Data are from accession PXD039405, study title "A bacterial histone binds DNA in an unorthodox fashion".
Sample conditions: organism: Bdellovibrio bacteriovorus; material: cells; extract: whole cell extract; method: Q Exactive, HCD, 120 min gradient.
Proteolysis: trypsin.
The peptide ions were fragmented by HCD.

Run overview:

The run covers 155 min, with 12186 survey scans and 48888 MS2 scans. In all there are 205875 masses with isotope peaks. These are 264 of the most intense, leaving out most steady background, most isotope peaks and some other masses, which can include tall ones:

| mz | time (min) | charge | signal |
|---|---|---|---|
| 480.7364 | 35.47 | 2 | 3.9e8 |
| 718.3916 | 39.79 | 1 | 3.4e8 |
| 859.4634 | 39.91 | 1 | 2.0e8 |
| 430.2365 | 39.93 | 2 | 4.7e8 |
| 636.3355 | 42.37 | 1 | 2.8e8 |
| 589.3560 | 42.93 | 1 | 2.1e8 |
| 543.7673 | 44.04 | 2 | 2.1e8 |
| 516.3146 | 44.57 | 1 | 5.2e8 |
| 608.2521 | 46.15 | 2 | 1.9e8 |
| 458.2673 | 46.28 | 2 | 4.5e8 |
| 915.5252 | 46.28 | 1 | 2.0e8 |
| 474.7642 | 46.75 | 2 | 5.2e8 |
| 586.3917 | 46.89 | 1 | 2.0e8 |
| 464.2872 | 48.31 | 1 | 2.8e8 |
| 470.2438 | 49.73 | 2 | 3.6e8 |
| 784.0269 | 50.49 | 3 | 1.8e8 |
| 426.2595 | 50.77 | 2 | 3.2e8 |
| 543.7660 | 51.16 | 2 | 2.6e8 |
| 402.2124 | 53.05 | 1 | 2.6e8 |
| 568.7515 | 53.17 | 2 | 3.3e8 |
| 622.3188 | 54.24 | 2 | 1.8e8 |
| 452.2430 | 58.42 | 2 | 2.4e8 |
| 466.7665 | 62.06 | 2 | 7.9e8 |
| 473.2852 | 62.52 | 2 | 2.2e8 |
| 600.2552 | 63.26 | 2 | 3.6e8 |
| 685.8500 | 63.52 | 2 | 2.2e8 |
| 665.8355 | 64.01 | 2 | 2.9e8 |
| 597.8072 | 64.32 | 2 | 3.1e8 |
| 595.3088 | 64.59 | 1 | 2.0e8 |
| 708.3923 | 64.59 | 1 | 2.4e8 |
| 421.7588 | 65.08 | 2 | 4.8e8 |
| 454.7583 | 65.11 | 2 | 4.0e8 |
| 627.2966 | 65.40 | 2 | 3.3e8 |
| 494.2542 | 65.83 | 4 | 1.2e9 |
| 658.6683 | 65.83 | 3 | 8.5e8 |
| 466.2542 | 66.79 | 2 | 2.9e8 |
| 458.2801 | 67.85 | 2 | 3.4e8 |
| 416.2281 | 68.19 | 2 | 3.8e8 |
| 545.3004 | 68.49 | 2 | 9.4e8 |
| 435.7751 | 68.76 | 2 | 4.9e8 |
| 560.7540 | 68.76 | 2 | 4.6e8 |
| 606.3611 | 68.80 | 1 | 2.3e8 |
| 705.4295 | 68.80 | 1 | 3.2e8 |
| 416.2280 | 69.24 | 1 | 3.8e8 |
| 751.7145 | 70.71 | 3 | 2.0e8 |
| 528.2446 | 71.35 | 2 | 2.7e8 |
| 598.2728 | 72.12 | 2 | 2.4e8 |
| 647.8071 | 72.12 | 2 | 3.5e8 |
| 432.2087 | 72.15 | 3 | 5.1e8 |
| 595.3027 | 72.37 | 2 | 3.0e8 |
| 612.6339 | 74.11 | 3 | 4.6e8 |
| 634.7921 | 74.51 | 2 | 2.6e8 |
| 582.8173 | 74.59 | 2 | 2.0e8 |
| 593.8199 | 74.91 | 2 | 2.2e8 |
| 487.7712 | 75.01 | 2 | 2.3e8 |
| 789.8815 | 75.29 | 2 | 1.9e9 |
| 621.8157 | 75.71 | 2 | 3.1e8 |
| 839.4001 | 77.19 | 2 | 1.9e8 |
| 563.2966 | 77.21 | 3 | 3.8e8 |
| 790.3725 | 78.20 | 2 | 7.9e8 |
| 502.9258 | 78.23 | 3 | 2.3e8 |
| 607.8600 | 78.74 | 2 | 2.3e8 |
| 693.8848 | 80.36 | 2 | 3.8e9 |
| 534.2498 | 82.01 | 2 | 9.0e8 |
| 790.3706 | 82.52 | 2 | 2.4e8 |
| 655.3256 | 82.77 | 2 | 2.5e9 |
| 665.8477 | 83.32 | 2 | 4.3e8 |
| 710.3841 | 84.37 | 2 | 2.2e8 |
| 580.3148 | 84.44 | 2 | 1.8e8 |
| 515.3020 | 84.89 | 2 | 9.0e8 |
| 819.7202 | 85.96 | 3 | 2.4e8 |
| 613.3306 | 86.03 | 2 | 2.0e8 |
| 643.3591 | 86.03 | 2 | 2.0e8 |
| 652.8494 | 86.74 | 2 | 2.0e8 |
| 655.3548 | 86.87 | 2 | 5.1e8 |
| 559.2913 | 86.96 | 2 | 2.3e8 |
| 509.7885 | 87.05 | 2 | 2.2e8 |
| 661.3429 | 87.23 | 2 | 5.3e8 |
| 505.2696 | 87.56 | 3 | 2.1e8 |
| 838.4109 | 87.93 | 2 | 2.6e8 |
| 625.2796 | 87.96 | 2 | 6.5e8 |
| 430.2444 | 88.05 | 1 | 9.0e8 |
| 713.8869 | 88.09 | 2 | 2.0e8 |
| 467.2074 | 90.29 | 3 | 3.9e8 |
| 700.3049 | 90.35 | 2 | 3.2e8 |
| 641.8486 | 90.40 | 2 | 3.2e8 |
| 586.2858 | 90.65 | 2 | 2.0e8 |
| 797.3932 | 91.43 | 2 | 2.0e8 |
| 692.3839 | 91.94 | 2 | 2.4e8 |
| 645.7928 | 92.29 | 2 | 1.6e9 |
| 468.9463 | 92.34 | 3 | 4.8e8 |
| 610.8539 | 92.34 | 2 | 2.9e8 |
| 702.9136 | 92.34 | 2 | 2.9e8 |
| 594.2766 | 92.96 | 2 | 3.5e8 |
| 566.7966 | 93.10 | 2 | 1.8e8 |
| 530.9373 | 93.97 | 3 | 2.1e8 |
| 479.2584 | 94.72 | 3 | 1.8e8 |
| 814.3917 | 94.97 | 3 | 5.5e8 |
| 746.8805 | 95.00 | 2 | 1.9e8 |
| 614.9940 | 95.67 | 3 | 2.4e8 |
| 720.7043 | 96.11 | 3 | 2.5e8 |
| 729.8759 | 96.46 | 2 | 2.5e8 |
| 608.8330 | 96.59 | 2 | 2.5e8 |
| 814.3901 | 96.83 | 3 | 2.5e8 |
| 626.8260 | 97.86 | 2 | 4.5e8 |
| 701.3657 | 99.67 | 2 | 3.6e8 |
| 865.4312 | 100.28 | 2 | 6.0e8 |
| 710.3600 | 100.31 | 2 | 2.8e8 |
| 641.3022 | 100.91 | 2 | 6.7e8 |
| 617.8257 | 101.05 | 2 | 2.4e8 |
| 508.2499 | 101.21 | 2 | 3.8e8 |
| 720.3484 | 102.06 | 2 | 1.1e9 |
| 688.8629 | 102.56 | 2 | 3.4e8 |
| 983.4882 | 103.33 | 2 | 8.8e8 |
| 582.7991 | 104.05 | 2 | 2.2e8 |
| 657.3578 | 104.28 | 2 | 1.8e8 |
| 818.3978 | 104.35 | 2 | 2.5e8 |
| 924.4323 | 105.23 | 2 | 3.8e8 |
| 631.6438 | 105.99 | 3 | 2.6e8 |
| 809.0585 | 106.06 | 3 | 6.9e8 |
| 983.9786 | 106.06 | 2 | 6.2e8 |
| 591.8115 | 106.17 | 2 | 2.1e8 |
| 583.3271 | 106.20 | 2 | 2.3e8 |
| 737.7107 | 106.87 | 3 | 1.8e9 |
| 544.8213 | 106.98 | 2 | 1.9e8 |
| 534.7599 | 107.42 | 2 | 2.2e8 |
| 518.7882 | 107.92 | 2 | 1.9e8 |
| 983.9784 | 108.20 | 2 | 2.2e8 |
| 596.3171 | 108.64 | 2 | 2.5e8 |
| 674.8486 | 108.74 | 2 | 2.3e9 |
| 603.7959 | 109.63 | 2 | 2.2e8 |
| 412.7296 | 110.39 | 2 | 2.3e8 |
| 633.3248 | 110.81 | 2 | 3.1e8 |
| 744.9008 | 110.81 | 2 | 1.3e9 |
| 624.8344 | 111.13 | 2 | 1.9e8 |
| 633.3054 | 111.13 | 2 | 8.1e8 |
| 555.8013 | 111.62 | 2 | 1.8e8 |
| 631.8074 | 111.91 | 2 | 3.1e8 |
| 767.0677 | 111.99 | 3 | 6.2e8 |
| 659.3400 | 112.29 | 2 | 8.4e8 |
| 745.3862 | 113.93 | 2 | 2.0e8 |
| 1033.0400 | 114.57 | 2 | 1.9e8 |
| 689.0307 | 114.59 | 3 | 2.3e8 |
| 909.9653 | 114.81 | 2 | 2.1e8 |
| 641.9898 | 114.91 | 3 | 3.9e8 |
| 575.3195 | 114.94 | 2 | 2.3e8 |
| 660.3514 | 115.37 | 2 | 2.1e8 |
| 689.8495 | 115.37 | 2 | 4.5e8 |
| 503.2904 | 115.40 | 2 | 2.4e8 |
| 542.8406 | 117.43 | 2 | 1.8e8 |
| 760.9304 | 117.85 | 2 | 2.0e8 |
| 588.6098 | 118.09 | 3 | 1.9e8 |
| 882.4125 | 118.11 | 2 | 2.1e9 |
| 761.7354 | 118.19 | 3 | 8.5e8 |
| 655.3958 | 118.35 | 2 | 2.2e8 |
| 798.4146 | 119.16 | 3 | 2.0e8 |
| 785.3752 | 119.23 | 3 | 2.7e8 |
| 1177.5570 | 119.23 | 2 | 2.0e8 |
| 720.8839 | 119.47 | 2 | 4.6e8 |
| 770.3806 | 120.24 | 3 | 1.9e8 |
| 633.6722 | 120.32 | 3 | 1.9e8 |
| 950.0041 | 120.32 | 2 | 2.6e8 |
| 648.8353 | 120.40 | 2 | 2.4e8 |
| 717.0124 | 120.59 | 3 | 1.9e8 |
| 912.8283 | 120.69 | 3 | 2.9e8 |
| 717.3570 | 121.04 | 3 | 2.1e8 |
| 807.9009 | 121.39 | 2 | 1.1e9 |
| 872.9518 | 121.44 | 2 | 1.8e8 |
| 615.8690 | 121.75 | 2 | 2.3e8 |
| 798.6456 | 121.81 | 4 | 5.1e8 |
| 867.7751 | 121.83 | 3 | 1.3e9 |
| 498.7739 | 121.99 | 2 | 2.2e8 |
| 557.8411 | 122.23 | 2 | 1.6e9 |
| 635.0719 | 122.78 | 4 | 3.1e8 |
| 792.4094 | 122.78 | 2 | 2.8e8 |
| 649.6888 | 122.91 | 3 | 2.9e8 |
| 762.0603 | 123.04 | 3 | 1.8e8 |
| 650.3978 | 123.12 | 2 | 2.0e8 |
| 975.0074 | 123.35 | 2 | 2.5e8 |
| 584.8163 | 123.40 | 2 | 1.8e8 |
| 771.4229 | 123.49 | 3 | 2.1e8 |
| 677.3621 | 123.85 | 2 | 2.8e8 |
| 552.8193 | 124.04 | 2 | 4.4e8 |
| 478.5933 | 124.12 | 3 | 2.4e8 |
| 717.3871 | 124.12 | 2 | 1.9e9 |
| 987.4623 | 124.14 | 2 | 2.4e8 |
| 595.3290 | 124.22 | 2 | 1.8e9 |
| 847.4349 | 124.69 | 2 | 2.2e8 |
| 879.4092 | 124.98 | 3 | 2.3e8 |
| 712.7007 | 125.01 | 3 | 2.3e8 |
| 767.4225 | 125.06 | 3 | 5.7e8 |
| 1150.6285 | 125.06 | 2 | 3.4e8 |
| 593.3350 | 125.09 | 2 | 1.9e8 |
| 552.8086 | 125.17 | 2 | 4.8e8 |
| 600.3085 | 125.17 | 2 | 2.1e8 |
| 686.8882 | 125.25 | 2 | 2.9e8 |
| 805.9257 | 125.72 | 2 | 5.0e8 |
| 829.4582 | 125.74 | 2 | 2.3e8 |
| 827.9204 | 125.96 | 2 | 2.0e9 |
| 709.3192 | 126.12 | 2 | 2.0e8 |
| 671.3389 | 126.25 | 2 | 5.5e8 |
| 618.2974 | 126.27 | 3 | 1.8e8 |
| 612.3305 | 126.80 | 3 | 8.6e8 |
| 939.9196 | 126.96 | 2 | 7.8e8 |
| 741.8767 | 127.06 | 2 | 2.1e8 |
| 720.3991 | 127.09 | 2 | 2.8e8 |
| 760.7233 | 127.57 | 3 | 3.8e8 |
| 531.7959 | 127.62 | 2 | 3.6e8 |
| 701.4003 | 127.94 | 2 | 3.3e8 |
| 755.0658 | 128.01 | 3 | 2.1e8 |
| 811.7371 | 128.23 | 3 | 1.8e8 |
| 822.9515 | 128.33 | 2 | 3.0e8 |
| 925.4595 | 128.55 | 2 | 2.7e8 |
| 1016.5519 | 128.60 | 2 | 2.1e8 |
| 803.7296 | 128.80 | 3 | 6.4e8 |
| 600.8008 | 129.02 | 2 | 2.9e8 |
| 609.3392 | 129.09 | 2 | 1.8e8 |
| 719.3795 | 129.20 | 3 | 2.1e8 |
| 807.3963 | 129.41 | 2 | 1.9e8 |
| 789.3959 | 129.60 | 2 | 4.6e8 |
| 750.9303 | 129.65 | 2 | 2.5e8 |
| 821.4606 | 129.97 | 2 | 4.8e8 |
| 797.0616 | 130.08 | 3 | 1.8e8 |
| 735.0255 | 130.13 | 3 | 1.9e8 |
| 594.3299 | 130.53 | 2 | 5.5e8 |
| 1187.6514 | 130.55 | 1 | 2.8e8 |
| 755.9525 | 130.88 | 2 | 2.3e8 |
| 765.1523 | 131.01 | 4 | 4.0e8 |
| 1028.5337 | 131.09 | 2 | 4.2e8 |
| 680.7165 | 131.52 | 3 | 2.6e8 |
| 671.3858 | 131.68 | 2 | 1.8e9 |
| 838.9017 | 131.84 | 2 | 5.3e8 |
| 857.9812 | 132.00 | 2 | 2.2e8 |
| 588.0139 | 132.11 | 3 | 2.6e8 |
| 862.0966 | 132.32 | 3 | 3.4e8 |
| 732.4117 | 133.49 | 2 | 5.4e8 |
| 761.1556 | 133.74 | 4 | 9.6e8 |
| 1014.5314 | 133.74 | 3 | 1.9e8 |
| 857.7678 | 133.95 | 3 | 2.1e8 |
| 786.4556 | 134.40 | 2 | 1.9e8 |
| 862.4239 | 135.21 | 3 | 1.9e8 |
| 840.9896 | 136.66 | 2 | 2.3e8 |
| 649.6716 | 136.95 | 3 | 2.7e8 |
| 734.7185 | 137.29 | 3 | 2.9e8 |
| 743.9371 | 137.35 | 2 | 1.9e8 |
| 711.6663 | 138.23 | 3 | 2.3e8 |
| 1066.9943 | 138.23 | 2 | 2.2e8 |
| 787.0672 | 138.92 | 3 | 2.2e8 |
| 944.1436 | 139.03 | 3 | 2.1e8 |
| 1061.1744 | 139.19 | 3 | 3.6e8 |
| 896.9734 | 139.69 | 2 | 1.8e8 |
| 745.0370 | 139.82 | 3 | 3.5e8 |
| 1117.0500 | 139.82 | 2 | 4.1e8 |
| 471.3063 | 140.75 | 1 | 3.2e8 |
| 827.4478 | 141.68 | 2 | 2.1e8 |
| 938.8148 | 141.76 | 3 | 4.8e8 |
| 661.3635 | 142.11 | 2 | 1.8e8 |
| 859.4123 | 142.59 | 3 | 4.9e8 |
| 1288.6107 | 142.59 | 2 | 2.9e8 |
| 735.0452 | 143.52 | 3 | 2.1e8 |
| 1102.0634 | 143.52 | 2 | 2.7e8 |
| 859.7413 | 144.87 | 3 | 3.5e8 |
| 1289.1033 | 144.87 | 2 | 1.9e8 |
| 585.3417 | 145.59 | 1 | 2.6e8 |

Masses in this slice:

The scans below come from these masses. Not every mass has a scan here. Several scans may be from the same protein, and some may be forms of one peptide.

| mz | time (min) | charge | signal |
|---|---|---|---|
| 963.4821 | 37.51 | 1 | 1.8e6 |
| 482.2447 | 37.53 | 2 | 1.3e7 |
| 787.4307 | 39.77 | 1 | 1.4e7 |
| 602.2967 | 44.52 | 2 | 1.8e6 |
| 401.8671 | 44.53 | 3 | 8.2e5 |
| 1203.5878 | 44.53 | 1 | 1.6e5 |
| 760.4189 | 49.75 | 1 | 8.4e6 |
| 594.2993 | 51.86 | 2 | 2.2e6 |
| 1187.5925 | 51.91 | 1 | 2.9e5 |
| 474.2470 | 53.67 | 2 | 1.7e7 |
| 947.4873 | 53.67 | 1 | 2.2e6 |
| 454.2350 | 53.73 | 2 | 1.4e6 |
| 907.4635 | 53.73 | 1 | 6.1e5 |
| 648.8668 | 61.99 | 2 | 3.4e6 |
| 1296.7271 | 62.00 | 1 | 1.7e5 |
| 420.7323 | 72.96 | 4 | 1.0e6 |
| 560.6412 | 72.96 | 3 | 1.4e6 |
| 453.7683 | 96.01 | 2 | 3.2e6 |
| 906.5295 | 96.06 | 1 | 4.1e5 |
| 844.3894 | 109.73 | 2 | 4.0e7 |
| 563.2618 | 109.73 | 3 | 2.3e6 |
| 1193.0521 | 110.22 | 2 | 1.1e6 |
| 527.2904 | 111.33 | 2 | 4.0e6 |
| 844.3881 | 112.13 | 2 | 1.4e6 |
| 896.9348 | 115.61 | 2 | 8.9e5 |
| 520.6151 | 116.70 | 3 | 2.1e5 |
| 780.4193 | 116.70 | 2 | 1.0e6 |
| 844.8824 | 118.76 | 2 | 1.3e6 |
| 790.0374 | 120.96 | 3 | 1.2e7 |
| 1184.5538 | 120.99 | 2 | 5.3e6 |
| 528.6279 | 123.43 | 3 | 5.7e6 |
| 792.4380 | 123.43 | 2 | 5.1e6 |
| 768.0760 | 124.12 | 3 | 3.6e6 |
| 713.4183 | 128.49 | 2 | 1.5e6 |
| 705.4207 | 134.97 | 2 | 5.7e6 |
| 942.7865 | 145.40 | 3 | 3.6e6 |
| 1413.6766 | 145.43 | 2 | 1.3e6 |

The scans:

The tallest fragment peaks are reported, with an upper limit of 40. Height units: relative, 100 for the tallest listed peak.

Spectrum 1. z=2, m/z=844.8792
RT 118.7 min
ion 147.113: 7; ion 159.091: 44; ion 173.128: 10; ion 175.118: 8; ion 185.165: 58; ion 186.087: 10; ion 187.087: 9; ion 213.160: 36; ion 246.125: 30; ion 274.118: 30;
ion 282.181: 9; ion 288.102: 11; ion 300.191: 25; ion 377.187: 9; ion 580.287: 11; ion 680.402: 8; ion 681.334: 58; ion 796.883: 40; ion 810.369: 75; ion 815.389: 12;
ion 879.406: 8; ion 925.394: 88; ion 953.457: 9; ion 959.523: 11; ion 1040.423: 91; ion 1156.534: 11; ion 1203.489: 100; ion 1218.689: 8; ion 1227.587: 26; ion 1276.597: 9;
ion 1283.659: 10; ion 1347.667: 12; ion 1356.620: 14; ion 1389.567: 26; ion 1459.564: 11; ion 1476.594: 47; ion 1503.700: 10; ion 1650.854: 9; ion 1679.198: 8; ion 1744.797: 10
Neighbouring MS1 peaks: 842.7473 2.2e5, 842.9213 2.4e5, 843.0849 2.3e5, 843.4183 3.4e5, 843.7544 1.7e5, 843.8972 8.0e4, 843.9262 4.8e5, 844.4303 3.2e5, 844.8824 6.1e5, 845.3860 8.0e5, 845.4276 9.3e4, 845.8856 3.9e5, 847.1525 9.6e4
Potential peptides:
1. VLSWYDN[Deamidated]ETGFSNR - very strong, 99%
What each peak is:
175.118: y1
580.287: y5
681.334: y6
810.369: y7
925.394: y8
1040.423: y9
1203.489: y10
1389.567: y11
1476.594: y12
213.160: b2
300.191: b3
1459.564: y12-NH3
282.181: b3-H2O
185.165: a2
246.125: int(SW-CO)
274.118: int(SW)
159.091: W immonium

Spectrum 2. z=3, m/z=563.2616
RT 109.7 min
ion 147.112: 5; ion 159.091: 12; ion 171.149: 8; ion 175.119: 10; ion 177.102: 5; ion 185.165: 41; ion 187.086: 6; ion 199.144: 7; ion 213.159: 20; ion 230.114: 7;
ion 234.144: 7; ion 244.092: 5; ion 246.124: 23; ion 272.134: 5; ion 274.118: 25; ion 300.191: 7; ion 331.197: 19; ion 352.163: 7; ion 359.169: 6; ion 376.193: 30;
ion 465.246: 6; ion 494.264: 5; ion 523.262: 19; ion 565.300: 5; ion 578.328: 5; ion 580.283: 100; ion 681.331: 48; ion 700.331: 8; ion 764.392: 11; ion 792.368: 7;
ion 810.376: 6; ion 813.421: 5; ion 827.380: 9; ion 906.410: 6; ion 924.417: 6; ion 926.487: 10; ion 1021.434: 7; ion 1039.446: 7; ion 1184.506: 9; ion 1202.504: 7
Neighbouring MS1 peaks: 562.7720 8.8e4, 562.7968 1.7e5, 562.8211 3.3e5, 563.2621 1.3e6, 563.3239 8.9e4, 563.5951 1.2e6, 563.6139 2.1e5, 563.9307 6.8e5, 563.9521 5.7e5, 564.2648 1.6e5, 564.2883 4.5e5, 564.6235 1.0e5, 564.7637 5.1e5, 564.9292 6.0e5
Relative to scan 1, this peptide measures about 0.98 Da lighter. The peaks in common include that scan's b2, b3, y1, y5, y6 and y7. Shifted by that mass: that scan's y8 to 924.417, y9 to 1039.446, y10 to 1202.504.
Potential peptides:
1. VLSWYDNETGFSNR - very strong, 99%
What each peak is:
175.119: y1
376.193: y3
523.262: y4
580.283: y5
681.331: y6
810.376: y7
924.417: y8
1039.446: y9
1202.504: y10
213.159: b2
300.191: b3
272.134: y2-NH3
359.169: y3-NH3
792.368: y7-H2O
906.410: y8-H2O
1021.434: y9-H2O
1184.506: y10-H2O
185.165: a2
244.092: int(NE)
246.124: int(SW-CO)
274.118: int(SW)
159.091: W immonium
Likely also present: VHDLIGEVDFAYPSK/3 at m/z 563.95, with y1 147.112, y2 234.144, y3 331.197, b3 352.163, b4 465.246, y4 494.264, y5 565.300, b5 578.328, b7 764.392

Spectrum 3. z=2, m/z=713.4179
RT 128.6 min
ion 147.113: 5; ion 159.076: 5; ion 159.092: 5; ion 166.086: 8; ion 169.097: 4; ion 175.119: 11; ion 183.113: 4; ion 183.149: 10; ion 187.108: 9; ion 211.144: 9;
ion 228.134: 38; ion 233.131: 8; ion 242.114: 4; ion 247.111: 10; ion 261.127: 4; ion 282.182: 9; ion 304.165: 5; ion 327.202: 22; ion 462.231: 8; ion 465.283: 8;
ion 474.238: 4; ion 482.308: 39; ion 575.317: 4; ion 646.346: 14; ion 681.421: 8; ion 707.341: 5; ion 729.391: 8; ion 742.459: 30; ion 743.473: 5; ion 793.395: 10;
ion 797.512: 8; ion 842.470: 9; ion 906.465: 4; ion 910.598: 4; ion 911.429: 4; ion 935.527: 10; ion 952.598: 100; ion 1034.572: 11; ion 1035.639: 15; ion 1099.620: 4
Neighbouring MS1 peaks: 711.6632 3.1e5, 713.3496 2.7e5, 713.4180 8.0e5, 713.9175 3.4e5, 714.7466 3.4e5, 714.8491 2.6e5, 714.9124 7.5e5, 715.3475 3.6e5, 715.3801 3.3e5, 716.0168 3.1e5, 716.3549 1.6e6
Potential peptides:
1. LNVM[Oxidation]PIFLPPLR - very strong, 99%
What each peak is:
175.119: y1
482.308: y4
742.459: y6
952.598: y8
228.134: b2
327.202: b3
474.238: b4
465.283: y4-NH3
1035.639: y9-CH4SO
681.421: parent-CH4SO++
183.149: int(PI-CO)
211.144: int(PI)
247.111: int(VM[Oxidation])

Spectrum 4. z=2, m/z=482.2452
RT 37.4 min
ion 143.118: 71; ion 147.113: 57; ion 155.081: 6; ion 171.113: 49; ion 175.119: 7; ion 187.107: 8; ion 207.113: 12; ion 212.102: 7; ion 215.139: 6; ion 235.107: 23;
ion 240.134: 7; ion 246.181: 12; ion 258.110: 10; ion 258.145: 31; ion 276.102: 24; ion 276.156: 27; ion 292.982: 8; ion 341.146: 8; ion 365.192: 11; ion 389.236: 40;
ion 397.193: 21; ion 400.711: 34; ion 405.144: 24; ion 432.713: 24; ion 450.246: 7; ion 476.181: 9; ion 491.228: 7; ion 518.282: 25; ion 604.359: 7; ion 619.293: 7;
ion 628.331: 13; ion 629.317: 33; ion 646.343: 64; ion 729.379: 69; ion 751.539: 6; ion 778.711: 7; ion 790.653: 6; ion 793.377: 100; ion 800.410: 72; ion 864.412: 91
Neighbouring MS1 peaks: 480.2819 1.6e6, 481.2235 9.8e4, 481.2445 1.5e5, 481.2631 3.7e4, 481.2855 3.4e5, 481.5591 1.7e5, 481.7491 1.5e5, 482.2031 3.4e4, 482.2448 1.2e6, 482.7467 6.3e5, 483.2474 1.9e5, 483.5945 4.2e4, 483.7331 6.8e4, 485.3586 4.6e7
Potential peptides:
1. VAM[Oxidation]QEIEK - very strong, 99%
What each peak is:
147.113: y1
276.156: y2
389.236: y3
518.282: y4
646.343: y5
793.377: y6
397.193: y6++
864.412: y7
432.713: y7++
171.113: b2
258.145: y2-H2O
628.331: y5-H2O
629.317: y5-NH3
729.379: y6-CH4SO
365.192: y6-CH4SO++
800.410: y7-CH4SO
400.711: y7-CH4SO++
143.118: a2
450.246: parent-CH4SO++
258.110: int(QE)
276.102: int(M[Oxidation]Q)
405.144: int(M[Oxidation]QE)
476.181: int(AM[Oxidation]QE)

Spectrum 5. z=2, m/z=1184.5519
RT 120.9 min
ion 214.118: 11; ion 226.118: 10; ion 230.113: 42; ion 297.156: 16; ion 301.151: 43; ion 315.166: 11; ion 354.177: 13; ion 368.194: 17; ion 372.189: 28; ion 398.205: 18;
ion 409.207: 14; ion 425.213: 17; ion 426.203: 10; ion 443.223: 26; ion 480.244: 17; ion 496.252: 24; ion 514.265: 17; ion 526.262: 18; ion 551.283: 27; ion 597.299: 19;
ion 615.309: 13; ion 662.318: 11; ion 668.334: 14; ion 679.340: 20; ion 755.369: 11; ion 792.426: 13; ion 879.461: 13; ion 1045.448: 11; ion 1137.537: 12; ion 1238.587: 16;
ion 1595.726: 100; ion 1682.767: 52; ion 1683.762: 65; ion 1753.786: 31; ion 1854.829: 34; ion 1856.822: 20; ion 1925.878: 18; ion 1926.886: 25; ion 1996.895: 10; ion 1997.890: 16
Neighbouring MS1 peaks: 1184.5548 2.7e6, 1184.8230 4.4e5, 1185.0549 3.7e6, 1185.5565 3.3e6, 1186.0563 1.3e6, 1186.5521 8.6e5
Potential peptides:
1. TQAAAATASPMETEESLQAAFDK - very strong, 99%
What each peak is:
409.207: y3
480.244: y4
551.283: y5
679.340: y6
792.426: y7
879.461: y8
1137.537: y10
1238.587: y11
1595.726: y14
1682.767: y15
1753.786: y16
1854.829: y17
1925.878: y18
1996.895: y19
230.113: b2
301.151: b3
372.189: b4
443.223: b5
514.265: b6
615.309: b7
662.318: y6-NH3
354.177: b4-H2O
425.213: b5-H2O
426.203: b5-NH3
496.252: b6-H2O
597.299: b7-H2O
668.334: b8-H2O
755.369: b9-H2O
214.118: int(AAA)
315.166: int(AAAT)
1683.762: y15 M+1
1926.886: y18 M+1
1997.890: y19 M+1

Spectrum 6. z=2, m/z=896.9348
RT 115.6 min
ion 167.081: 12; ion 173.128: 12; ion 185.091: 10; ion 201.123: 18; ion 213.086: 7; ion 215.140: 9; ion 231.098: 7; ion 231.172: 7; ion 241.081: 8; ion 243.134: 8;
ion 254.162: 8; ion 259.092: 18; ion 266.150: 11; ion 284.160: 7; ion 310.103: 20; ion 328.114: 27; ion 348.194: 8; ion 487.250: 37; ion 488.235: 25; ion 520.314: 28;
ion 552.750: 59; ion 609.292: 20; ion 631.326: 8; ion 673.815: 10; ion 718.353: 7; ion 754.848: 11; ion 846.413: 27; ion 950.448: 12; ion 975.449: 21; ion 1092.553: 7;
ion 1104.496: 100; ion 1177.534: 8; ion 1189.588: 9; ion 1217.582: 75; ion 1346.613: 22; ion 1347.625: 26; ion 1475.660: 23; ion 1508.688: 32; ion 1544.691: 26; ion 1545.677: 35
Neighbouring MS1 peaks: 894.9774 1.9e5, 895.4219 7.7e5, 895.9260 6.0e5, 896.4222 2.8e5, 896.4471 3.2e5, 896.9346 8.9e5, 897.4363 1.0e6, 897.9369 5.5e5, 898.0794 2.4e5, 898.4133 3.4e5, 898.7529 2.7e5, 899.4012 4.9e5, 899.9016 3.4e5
Potential peptides:
1. RPTEFSQEEIEESLV - very strong, 99%
What each peak is:
231.172: y2
254.162: b2
631.326: b5
718.353: b6
846.413: b7
975.449: b8
488.235: b8++
1104.496: b9
552.750: b9++
1217.582: b10
609.292: b10++
1346.613: b11
673.815: b11++
1475.660: b12
1544.691: b13-H2O
1545.677: b13-NH3
1189.588: a10
173.128: int(SL-CO)
201.123: int(SL)
213.086: int(TE-H2O)
215.140: int(EI-CO)
231.098: int(TE)
241.081: int(EE-H2O)
243.134: int(EI)
259.092: int(EE)
1347.625: b11 M+1

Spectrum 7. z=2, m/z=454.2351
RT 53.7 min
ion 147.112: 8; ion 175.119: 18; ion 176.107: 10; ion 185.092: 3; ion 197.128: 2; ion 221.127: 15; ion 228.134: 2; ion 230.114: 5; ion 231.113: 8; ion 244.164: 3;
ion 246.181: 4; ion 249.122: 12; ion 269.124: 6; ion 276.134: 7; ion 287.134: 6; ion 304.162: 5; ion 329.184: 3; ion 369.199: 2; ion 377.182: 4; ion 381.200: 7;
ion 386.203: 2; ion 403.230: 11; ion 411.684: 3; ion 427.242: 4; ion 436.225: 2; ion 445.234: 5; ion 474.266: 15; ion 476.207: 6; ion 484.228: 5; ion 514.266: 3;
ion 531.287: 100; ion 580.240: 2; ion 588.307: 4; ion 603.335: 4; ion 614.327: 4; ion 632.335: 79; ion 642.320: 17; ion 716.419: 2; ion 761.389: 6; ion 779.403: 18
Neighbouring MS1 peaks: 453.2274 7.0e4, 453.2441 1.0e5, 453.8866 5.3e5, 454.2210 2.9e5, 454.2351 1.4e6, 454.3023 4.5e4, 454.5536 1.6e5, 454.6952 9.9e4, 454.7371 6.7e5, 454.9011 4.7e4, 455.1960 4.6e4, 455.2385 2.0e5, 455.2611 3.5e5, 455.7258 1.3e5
Potential peptides:
1. GAFTGAVER - very strong, 99%
What each peak is:
175.119: y1
304.162: y2
403.230: y3
474.266: y4
531.287: y5
632.335: y6
779.403: y7
276.134: b3
377.182: b4
287.134: y2-NH3
386.203: y3-NH3
514.266: y5-NH3
614.327: y6-H2O
761.389: y7-H2O
381.200: y7-H2O++
445.234: parent-H2O++
221.127: int(FT-CO)
228.134: int(GAV)
230.114: int(TGA)
231.113: int(FT-H2O)
249.122: int(FT)
329.184: int(TGAV)

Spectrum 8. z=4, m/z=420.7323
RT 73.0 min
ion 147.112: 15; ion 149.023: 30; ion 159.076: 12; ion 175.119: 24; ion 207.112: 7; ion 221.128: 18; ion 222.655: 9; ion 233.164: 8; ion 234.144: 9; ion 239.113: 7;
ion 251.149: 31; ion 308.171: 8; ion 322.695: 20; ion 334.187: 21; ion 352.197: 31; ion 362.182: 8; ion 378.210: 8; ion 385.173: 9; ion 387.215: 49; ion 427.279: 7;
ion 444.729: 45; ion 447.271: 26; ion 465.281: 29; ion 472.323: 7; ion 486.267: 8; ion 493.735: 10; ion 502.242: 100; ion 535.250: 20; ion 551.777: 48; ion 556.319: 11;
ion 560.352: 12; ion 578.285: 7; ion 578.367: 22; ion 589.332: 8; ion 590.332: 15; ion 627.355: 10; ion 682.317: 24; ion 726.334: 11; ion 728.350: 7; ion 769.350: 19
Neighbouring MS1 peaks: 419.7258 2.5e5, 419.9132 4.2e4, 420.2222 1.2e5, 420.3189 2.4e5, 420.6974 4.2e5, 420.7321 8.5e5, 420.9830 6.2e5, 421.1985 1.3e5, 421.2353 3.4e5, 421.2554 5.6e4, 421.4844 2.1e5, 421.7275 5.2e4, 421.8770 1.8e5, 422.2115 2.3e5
Potential peptides:
1. LHTLIVDDEAELRR - very strong, 99%
What each peak is:
175.119: y1
222.655: y3++
322.695: y5++
387.215: y6++
444.729: y7++
502.242: y8++
551.777: y9++
251.149: b2
352.197: b3
465.281: b4
578.367: b5
427.279: y3-NH3
556.319: y4-NH3
627.355: y5-NH3
378.210: y6-H2O++
334.187: b3-H2O
447.271: b4-H2O
560.352: b5-H2O
239.113: int(HT)

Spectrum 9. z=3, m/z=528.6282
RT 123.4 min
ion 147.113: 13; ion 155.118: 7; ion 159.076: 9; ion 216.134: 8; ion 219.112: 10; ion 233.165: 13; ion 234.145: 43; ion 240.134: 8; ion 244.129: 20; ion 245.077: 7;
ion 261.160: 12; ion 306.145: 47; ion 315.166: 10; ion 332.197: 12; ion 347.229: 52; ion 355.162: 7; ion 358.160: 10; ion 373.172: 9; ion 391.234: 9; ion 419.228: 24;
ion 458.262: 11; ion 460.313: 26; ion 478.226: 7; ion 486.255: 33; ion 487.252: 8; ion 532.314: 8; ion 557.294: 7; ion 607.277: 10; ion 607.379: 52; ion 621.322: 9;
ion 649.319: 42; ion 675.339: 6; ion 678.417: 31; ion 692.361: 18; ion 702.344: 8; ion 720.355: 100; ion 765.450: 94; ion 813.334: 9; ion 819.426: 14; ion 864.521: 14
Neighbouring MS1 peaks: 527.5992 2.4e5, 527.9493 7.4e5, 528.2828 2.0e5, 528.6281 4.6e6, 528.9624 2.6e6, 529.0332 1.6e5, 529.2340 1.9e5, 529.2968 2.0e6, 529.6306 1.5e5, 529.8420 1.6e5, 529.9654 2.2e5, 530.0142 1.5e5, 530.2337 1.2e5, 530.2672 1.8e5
Potential peptides:
1. KDEIYAVSAFILSK - very strong, 99%
What each peak is:
147.113: y1
234.145: y2
347.229: y3
460.313: y4
607.379: y5
678.417: y6
765.450: y7
864.521: y8
244.129: b2
373.172: b3
486.255: b4
649.319: b5
720.355: b6
819.426: b7
355.162: b3-H2O
702.344: b6-H2O
216.134: a2
458.262: a4
621.322: a5
692.361: a6
159.076: int(SA)
219.112: int(AF)
233.165: int(FI-CO)
245.077: int(DE)
261.160: int(FI)
306.145: int(SAF)
332.197: int(AFI)
358.160: int(DEI)
419.228: int(SAFI)

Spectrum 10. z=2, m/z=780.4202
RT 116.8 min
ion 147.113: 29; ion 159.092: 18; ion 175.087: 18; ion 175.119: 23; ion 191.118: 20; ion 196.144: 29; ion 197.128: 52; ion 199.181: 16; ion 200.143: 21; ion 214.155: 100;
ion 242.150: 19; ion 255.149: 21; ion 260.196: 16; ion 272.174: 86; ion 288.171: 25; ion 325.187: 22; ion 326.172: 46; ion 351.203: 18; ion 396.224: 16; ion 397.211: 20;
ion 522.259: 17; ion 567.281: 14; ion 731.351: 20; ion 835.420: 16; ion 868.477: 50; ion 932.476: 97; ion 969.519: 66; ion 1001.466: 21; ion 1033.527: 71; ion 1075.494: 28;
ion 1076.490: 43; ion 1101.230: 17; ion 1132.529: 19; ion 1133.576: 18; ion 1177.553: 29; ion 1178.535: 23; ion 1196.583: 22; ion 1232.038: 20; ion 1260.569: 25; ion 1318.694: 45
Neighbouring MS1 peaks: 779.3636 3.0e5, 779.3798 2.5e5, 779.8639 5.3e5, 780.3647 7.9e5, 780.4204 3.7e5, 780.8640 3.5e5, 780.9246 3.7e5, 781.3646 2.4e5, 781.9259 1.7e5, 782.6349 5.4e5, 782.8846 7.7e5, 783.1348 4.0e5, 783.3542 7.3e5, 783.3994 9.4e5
Potential peptides:
1. QITAITPEALDM[Oxidation]LK - very strong, 99%
What each peak is:
147.113: y1
260.196: y2
522.259: y4
835.420: y7
932.476: y8
1033.527: y9
1318.694: y12
242.150: b2
868.477: y8-CH4SO
969.519: y9-CH4SO
325.187: b3-H2O
326.172: b3-NH3
396.224: b4-H2O
397.211: b4-NH3
214.155: a2

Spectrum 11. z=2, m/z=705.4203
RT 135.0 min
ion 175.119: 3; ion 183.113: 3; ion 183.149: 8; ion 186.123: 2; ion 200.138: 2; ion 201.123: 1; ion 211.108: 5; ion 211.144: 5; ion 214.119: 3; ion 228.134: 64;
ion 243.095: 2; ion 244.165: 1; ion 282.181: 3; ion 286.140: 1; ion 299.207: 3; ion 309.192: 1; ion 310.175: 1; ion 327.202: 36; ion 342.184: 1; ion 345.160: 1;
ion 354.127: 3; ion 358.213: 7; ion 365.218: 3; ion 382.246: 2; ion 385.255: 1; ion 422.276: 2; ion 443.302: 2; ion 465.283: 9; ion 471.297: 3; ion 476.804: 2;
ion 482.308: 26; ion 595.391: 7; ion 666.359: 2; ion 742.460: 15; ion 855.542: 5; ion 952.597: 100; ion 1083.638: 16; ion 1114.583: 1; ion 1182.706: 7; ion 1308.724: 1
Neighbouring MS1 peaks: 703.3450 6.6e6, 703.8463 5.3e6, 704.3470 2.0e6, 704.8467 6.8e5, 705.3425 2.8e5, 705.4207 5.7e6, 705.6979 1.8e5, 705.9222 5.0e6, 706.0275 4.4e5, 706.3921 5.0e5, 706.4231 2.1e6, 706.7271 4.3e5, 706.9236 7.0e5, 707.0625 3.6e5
Compared with scan 3, the neutral mass is about 16.00 Da lighter. The peaks in common include scan 3's b2, b3, y1, y4, y6 and y8.
Potential peptides:
1. LNVMPIFLPPLR - very strong, 99%
What each peak is:
175.119: y1
385.255: y3
482.308: y4
595.391: y5
742.460: y6
855.542: y7
952.597: y8
476.804: y8++
1083.638: y9
1182.706: y10
228.134: b2
327.202: b3
465.283: y4-NH3
211.108: b2-NH3
309.192: b3-H2O
310.175: b3-NH3
200.138: a2
299.207: a3
183.149: int(PI-CO)
186.123: int(NV-CO)
211.144: int(PI)
214.119: int(NV)
342.184: int(MPI)
345.160: int(NVM)
358.213: int(PIF)
471.297: int(PIFL)

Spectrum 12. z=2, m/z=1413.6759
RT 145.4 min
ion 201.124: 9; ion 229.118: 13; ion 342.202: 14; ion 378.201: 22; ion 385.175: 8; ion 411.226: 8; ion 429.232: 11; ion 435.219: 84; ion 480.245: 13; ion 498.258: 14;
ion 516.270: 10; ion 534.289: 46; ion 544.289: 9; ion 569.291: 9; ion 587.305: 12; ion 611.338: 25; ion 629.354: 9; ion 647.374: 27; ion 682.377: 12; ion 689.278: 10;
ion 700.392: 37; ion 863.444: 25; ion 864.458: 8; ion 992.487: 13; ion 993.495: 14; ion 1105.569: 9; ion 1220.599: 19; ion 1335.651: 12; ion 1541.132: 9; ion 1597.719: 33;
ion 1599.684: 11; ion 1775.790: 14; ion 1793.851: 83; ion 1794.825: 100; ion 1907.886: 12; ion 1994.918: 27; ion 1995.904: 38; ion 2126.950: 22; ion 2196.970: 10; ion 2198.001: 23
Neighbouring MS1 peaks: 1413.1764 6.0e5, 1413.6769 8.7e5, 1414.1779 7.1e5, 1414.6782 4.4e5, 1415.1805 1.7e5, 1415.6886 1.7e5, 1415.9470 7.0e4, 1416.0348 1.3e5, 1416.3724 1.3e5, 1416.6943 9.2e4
Potential peptides:
1. DLISSLAMSNPVFDDDIESEIVGGSSK isolated at M+1 - very strong, 98%
What each peak is:
378.201: y4
435.219: y5
534.289: y6
647.374: y7
863.444: y9
992.487: y10
1105.569: y11
1220.599: y12
1597.719: y15
1793.851: y17
1907.886: y18
1994.918: y19
2196.970: y21
229.118: b2
342.202: b3
429.232: b4
516.270: b5
629.354: b6
700.392: b7
411.226: b4-H2O
498.258: b5-H2O
611.338: b6-H2O
682.377: b7-H2O
201.124: a2
689.278: int(PVFDDD)
993.495: y10 M+1
1995.904: y19 M+1

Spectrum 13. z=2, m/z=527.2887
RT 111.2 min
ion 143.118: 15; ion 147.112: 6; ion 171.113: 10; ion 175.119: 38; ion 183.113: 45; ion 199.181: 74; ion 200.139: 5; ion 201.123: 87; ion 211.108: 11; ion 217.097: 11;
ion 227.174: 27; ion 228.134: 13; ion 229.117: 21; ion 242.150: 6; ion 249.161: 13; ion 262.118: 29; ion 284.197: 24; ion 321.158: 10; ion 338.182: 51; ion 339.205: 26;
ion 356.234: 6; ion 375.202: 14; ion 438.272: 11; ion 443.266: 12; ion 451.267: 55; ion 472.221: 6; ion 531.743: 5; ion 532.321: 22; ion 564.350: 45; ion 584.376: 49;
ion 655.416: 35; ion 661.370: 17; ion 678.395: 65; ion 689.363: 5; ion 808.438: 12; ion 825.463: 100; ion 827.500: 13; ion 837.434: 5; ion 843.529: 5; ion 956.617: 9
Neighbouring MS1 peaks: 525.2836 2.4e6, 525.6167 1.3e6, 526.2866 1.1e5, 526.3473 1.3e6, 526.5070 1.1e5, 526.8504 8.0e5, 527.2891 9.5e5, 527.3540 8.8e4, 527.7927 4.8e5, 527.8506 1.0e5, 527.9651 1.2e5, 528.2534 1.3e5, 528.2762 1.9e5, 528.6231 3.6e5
Potential peptides:
1. EVFNLIYR - very strong, 99%
What each peak is:
175.119: y1
338.182: y2
451.267: y3
564.350: y4
678.395: y5
825.463: y6
229.117: b2
321.158: y2-NH3
661.370: y5-NH3
808.438: y6-NH3
211.108: b2-H2O
472.221: b4-H2O
201.123: a2
199.181: int(LI-CO)
200.139: int(NL-CO)
227.174: int(LI)
228.134: int(NL)
262.118: int(FN)
375.202: int(FNL)

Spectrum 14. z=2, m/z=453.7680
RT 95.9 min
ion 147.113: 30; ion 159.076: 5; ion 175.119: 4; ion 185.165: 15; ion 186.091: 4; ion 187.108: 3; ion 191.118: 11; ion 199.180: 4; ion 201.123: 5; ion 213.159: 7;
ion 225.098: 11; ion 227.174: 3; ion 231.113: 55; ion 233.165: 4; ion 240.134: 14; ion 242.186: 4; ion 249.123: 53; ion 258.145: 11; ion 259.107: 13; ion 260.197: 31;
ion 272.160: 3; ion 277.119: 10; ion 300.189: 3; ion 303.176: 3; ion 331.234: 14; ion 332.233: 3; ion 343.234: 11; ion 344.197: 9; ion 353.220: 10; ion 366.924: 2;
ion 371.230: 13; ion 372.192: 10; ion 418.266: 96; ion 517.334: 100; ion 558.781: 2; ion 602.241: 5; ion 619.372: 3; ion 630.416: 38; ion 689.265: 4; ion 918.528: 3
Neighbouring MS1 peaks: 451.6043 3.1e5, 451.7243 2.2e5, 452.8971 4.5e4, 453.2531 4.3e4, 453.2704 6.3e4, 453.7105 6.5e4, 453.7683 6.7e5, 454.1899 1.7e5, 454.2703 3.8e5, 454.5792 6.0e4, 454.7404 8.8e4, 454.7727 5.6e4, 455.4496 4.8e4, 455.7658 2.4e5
Potential peptides:
1. EFIVSALK - very strong, 99%
What each peak is:
147.113: y1
260.197: y2
331.234: y3
418.266: y4
517.334: y5
630.416: y6
277.119: b2
242.186: y2-H2O
201.123: y4-NH3++
259.107: b2-H2O
372.192: b3-H2O
249.123: a2
159.076: int(SA)
185.165: int(IV-CO)
187.108: int(VS)
213.159: int(IV)
240.134: int(VSA-H2O)
258.145: int(VSA)
272.160: int(SAL)
300.189: int(IVS)
371.230: int(IVSA)

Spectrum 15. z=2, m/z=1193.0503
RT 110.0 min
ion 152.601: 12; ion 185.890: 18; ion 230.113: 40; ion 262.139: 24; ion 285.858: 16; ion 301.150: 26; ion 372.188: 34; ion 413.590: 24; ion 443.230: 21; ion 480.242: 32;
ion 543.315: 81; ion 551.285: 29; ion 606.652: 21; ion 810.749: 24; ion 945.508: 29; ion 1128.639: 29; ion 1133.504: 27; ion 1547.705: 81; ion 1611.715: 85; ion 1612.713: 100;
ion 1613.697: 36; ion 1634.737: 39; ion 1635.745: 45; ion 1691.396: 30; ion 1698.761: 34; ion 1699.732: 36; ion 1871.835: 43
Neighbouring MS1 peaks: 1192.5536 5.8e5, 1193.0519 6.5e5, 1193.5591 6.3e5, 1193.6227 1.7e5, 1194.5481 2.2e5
Potential peptides:
1. TQAAAATASPM[Oxidation]ETEESLQAAFDK isolated at M+1 - strong, 85%
What each peak is:
262.139: y2
480.242: y4
551.285: y5
1611.715: y14
1698.761: y15
230.113: b2
301.150: b3
372.188: b4
443.230: b5
1133.504: y22-NH3++
1612.713: y14 M+1

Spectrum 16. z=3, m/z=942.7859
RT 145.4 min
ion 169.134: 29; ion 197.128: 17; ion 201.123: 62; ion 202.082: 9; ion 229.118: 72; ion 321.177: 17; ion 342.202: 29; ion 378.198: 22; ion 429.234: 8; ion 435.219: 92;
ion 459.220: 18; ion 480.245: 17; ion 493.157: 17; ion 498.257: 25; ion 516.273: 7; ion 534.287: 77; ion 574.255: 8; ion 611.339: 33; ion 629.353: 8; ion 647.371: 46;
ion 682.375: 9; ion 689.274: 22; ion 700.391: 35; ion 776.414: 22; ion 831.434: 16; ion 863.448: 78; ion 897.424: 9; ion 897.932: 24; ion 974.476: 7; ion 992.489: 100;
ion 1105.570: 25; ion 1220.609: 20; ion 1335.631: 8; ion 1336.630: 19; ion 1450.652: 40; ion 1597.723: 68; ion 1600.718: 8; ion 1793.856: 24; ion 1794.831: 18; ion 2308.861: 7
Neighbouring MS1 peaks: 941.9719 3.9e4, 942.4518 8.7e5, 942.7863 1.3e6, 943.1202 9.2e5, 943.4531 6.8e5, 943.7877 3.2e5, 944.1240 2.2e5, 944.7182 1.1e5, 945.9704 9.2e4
Potential peptides:
1. DLISSLAMSNPVFDDDIESEIVGGSSK isolated at M+1 - very strong, 98%
What each peak is:
321.177: y3
378.198: y4
435.219: y5
534.287: y6
647.371: y7
776.414: y8
863.448: y9
992.489: y10
1105.570: y11
1220.609: y12
1335.631: y13
1450.652: y14
1597.723: y15
1793.856: y17
897.424: y17++
229.118: b2
342.202: b3
429.234: b4
629.353: b6
700.391: b7
831.434: b8
974.476: y10-H2O
498.257: b5-H2O
611.339: b6-H2O
682.375: b7-H2O
201.123: a2
169.134: int(PV-CO)
197.128: int(PV)
202.082: int(SN)
493.157: int(FDDD)
574.255: int(PVFDD)
689.274: int(PVFDDD)
897.932: y17++ M+1
1336.630: y13 M+1

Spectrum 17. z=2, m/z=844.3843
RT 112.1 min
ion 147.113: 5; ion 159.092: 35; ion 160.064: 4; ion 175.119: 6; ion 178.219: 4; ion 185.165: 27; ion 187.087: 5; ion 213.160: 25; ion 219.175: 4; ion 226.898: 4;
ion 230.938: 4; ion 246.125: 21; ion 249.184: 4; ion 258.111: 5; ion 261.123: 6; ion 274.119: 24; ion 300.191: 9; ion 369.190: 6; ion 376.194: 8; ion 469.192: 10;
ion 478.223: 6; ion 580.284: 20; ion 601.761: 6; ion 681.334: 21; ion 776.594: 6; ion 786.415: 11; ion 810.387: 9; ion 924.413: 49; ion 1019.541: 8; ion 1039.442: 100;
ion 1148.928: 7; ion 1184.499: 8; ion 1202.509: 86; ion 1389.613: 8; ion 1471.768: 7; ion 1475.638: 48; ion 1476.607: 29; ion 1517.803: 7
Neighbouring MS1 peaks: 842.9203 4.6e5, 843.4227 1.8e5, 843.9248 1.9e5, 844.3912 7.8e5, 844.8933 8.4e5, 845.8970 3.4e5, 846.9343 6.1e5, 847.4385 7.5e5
The same neutral mass as scan 2, in a different charge state, but 2 min later. Shared peaks include scan 2's y1, y3, y5, y6, y7, y8, y9 and y10.
Potential peptides:
1. VLSWYDNETGFSNR - strong, 90%
What each peak is:
175.119: y1
376.194: y3
580.284: y5
681.334: y6
810.387: y7
924.413: y8
1039.442: y9
1202.509: y10
601.761: y10++
1475.638: y12
213.160: b2
300.191: b3
1184.499: y10-H2O
185.165: a2
246.125: int(SW-CO)
274.119: int(SW)
159.092: W immonium

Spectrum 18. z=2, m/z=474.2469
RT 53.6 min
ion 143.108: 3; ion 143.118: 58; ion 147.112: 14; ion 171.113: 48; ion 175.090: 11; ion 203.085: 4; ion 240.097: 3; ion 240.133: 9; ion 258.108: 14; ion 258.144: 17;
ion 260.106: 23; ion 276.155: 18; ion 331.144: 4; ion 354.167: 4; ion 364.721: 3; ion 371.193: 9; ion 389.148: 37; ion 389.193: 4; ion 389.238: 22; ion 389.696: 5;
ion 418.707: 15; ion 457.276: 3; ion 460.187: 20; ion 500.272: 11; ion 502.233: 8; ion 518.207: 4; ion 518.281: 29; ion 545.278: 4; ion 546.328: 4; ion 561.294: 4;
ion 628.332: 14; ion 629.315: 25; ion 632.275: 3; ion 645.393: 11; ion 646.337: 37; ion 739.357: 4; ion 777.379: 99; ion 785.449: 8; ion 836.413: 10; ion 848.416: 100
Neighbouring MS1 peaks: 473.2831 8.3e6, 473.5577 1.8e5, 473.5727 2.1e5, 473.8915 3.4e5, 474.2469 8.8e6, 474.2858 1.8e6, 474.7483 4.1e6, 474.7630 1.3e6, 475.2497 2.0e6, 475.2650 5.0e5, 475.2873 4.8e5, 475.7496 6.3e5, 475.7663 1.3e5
Against scan 4, this peptide measures about 16.00 Da lighter. Recurring here: that scan's b2, y1, y2, y3, y4 and y5. Shifted by that mass, divided by the ion's charge: that scan's y6 to 777.379, y6++ to 389.193, y7 to 848.416.
Potential peptides:
1. VAMQEIEK - very strong, 99%
What each peak is:
147.112: y1
276.155: y2
389.238: y3
518.281: y4
646.337: y5
777.379: y6
389.193: y6++
848.416: y7
171.113: b2
258.144: y2-H2O
500.272: y4-H2O
628.332: y5-H2O
629.315: y5-NH3
143.118: a2
175.090: int(AM-CO)
203.085: int(AM)
240.097: int(QE-H2O)
258.108: int(QE)
260.106: int(MQ)
331.144: int(AMQ)
371.193: int(QEI)
389.148: int(MQE)
460.187: int(AMQE)
502.233: int(MQEI)

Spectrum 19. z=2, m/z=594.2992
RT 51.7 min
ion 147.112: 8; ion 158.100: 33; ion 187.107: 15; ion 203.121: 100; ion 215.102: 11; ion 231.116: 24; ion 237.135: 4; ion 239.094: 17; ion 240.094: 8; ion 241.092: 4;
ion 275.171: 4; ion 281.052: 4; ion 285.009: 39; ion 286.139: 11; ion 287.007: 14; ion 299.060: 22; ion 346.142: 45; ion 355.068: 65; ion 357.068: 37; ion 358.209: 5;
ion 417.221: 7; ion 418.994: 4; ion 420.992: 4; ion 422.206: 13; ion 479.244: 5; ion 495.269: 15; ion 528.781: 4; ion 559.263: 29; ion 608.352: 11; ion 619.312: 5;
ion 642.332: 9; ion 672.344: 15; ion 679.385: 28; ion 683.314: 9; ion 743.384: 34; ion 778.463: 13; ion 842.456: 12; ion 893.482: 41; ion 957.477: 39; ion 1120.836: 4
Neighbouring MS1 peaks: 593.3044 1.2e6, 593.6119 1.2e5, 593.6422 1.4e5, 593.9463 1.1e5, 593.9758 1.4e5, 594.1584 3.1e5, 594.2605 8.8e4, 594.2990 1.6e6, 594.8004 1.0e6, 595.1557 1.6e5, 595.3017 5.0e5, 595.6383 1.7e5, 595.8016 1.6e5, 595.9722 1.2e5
Potential peptides:
1. MVDVALHM[Oxidation]QK - very strong, 99%
What each peak is:
147.112: y1
275.171: y2
422.206: y3
559.263: y4
672.344: y5
743.384: y6
842.456: y7
957.477: y8
479.244: y8++
528.781: y9++
231.116: b2
346.142: b3
358.209: y3-CH4SO
495.269: y4-CH4SO
608.352: y5-CH4SO
679.385: y6-CH4SO
893.482: y8-CH4SO
203.121: a2
187.107: int(VD-CO)
215.102: int(VD)
286.139: int(DVA)

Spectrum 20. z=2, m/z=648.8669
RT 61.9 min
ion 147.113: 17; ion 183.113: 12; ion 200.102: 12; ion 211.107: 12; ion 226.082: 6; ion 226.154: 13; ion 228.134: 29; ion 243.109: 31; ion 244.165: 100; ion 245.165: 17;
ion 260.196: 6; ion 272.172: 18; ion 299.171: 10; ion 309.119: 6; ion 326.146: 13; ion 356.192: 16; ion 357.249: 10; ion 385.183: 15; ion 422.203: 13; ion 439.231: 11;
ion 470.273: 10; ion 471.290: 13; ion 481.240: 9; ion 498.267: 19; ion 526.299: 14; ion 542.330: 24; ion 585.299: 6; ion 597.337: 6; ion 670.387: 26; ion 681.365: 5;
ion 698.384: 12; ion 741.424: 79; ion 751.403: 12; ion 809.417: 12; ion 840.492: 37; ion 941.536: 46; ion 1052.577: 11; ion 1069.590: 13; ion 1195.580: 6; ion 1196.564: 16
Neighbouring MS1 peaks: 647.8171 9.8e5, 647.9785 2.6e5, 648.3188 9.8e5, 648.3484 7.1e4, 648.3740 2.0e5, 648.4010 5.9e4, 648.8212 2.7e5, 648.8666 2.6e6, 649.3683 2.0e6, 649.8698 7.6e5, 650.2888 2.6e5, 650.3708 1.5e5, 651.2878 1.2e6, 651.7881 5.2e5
Potential peptides:
1. INQTVAQANIPK - very strong, 99%
What each peak is:
147.113: y1
244.165: y2
357.249: y3
471.290: y4
542.330: y5
670.387: y6
741.424: y7
840.492: y8
941.536: y9
1069.590: y10
228.134: b2
356.192: b3
226.154: y2-H2O
1052.577: y10-NH3
526.299: y10-H2O++
211.107: b2-NH3
439.231: b4-H2O
809.417: b8-NH3
200.102: int(AQ)
243.109: int(NQ)
299.171: int(VAQ)
385.183: int(AQAN)
245.165: y2 M+1

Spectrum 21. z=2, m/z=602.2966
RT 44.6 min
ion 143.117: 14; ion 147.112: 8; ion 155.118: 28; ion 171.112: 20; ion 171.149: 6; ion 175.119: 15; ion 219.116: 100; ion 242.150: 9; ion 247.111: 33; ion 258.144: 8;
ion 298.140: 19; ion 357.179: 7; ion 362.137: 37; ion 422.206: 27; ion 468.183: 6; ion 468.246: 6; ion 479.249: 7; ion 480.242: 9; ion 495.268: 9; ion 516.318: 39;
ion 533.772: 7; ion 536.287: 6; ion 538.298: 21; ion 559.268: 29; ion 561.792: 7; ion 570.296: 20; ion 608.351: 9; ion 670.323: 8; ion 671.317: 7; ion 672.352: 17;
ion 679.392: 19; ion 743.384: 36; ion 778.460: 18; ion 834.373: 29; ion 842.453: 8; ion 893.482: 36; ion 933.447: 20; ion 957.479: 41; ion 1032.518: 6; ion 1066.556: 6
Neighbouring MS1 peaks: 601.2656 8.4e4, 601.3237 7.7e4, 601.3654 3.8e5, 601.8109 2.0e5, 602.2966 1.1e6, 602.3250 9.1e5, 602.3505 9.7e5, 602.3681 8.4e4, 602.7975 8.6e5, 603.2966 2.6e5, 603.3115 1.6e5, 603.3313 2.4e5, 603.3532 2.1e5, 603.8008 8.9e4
Against scan 19, this peptide measures about 15.99 Da heavier. Shared peaks include scan 19's y1, y3, y4, y5, y6, y7, y8 and y8++. Shifted by that mass: that scan's b2 to 247.111, b3 to 362.137.
Potential peptides:
1. M[Oxidation]VDVALHM[Oxidation]QK - very strong, 99%
What each peak is:
147.112: y1
422.206: y3
559.268: y4
672.352: y5
743.384: y6
842.453: y7
957.479: y8
479.249: y8++
247.111: b2
362.137: b3
258.144: y2-NH3
495.268: y4-CH4SO
608.351: y5-CH4SO
679.392: y6-CH4SO
778.460: y7-CH4SO
893.482: y8-CH4SO
298.140: b3-CH4SO
468.246: b5-CH4SO
219.116: a2
570.296: parent-CH4SO++
143.117: int(VA-CO)
171.112: int(VA)

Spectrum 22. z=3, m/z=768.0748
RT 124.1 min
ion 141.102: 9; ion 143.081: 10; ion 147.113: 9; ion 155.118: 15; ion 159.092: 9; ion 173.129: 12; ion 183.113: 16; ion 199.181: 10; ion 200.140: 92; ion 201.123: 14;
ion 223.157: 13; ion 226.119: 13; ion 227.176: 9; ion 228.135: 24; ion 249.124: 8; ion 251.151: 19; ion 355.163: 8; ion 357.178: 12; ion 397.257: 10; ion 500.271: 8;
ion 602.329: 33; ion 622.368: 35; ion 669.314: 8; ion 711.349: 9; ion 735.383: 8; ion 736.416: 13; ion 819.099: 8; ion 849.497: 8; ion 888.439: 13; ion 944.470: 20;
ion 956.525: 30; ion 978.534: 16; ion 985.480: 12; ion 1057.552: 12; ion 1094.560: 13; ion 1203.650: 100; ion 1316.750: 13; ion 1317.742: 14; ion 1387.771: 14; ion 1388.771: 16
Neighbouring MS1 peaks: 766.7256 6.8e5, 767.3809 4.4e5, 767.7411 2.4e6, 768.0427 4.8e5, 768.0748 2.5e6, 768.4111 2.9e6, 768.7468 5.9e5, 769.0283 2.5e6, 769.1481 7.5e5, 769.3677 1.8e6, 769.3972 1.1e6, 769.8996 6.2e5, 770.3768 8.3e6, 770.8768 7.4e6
Potential peptides:
1. NIEESDLLALPQELNPQHIK isolated at M+1 - very strong, 99%
What each peak is:
147.113: y1
397.257: y3
622.368: y5
736.416: y6
849.497: y7
978.534: y8
1203.650: y10
602.329: y10++
1387.771: y12
228.135: b2
357.178: b3
985.480: b9
200.140: a2
199.181: int(LL-CO)
223.157: int(HI-CO)
226.119: int(PQ)
227.176: int(LL)
251.151: int(HI)
355.163: int(PQE)
1388.771: y12 M+1

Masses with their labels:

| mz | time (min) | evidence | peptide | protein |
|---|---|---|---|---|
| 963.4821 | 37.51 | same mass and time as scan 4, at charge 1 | VAM[Oxidation]QEIEK | fixP |
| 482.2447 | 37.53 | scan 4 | VAM[Oxidation]QEIEK | fixP |
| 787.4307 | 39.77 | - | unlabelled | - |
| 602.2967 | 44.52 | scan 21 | M[Oxidation]VDVALHM[Oxidation]QK | gapdh |
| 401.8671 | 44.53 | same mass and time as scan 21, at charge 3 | M[Oxidation]VDVALHM[Oxidation]QK | gapdh |
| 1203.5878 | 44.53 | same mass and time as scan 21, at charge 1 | M[Oxidation]VDVALHM[Oxidation]QK | gapdh |
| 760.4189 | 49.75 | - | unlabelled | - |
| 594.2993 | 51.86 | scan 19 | MVDVALHM[Oxidation]QK | gapdh |
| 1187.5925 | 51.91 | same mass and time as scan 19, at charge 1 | MVDVALHM[Oxidation]QK | gapdh |
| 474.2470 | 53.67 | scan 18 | VAMQEIEK | fixP |
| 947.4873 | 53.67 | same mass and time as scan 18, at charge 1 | VAMQEIEK | fixP |
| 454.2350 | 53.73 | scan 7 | GAFTGAVER | atoC |
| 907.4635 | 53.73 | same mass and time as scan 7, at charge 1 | GAFTGAVER | atoC |
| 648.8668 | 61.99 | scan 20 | INQTVAQANIPK | atoC |
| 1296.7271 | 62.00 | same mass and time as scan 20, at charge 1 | INQTVAQANIPK | atoC |
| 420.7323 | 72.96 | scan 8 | LHTLIVDDEAELRR | atoC |
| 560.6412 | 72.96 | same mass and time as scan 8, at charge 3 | LHTLIVDDEAELRR | atoC |
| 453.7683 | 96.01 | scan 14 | EFIVSALK | atoC |
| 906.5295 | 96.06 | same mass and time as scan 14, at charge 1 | EFIVSALK | atoC |
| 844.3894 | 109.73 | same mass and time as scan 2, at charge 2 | VLSWYDNETGFSNR | gapdh |
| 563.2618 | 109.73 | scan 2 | VLSWYDNETGFSNR | gapdh |
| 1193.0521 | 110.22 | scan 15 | TQAAAATASPM[Oxidation]ETEESLQAAFDK isolated at M+1 | fixP |
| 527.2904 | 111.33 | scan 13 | EVFNLIYR | atoC |
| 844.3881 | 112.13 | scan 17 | VLSWYDNETGFSNR | gapdh |
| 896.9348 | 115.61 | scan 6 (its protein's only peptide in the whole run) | RPTEFSQEEIEESLV | ABC-type multidrug transporter with fused ATPase and permease domains (Q6MK31) (rests on one peptide) |
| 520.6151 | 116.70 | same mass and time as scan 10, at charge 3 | QITAITPEALDM[Oxidation]LK | atoC |
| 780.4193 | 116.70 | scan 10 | QITAITPEALDM[Oxidation]LK | atoC |
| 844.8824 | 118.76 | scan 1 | VLSWYDN[Deamidated]ETGFSNR | gapdh |
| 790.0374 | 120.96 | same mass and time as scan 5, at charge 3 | TQAAAATASPMETEESLQAAFDK | fixP |
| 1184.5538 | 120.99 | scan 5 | TQAAAATASPMETEESLQAAFDK | fixP |
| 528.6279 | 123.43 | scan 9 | KDEIYAVSAFILSK | fixP |
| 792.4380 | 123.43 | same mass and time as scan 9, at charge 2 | KDEIYAVSAFILSK | fixP |
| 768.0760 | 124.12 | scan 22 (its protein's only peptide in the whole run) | NIEESDLLALPQELNPQHIK isolated at M+1 | ABC-type multidrug transporter with fused ATPase and permease domains (Q6MK31) (rests on one peptide) |
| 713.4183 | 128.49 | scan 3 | LNVM[Oxidation]PIFLPPLR | atoC |
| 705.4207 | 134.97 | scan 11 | LNVMPIFLPPLR | atoC |
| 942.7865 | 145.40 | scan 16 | DLISSLAMSNPVFDDDIESEIVGGSSK isolated at M+1 | atoC |
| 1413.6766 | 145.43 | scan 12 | DLISSLAMSNPVFDDDIESEIVGGSSK isolated at M+1 | atoC |

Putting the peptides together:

- Scans 1, 2, 17, 19 and 21: 2 peptides of Glyceraldehyde-3-phosphate dehydrogenase (gapdh, Q6MP20). These scans cover residues 309-332 of its 335 residues.
- Scans 3, 7, 8, 10, 11, 12, 13, 14, 16 and 20: 8 peptides of Acetoacetate metabolism regulatory protein atoC (atoC, Q6MMW8). These scans cover residues 5-18, 128-154, 157-164, 223-231, 309-320, 344-357, 425-432 and 438-449 of its 470 residues.
- Scans 4, 5, 9, 15 and 18: 3 peptides of Cytochrome-c oxidase fixP chain (fixP, Q6MK03). These scans cover residues 57-87 and 155-168 of its 185 residues.
- Scans 6 and 22: 2 peptides of ABC-type multidrug transporter with fused ATPase and permease domains (Bd2583, Q6MK31). These scans cover residues 23-42 and 1214-1228 of its 1228 residues.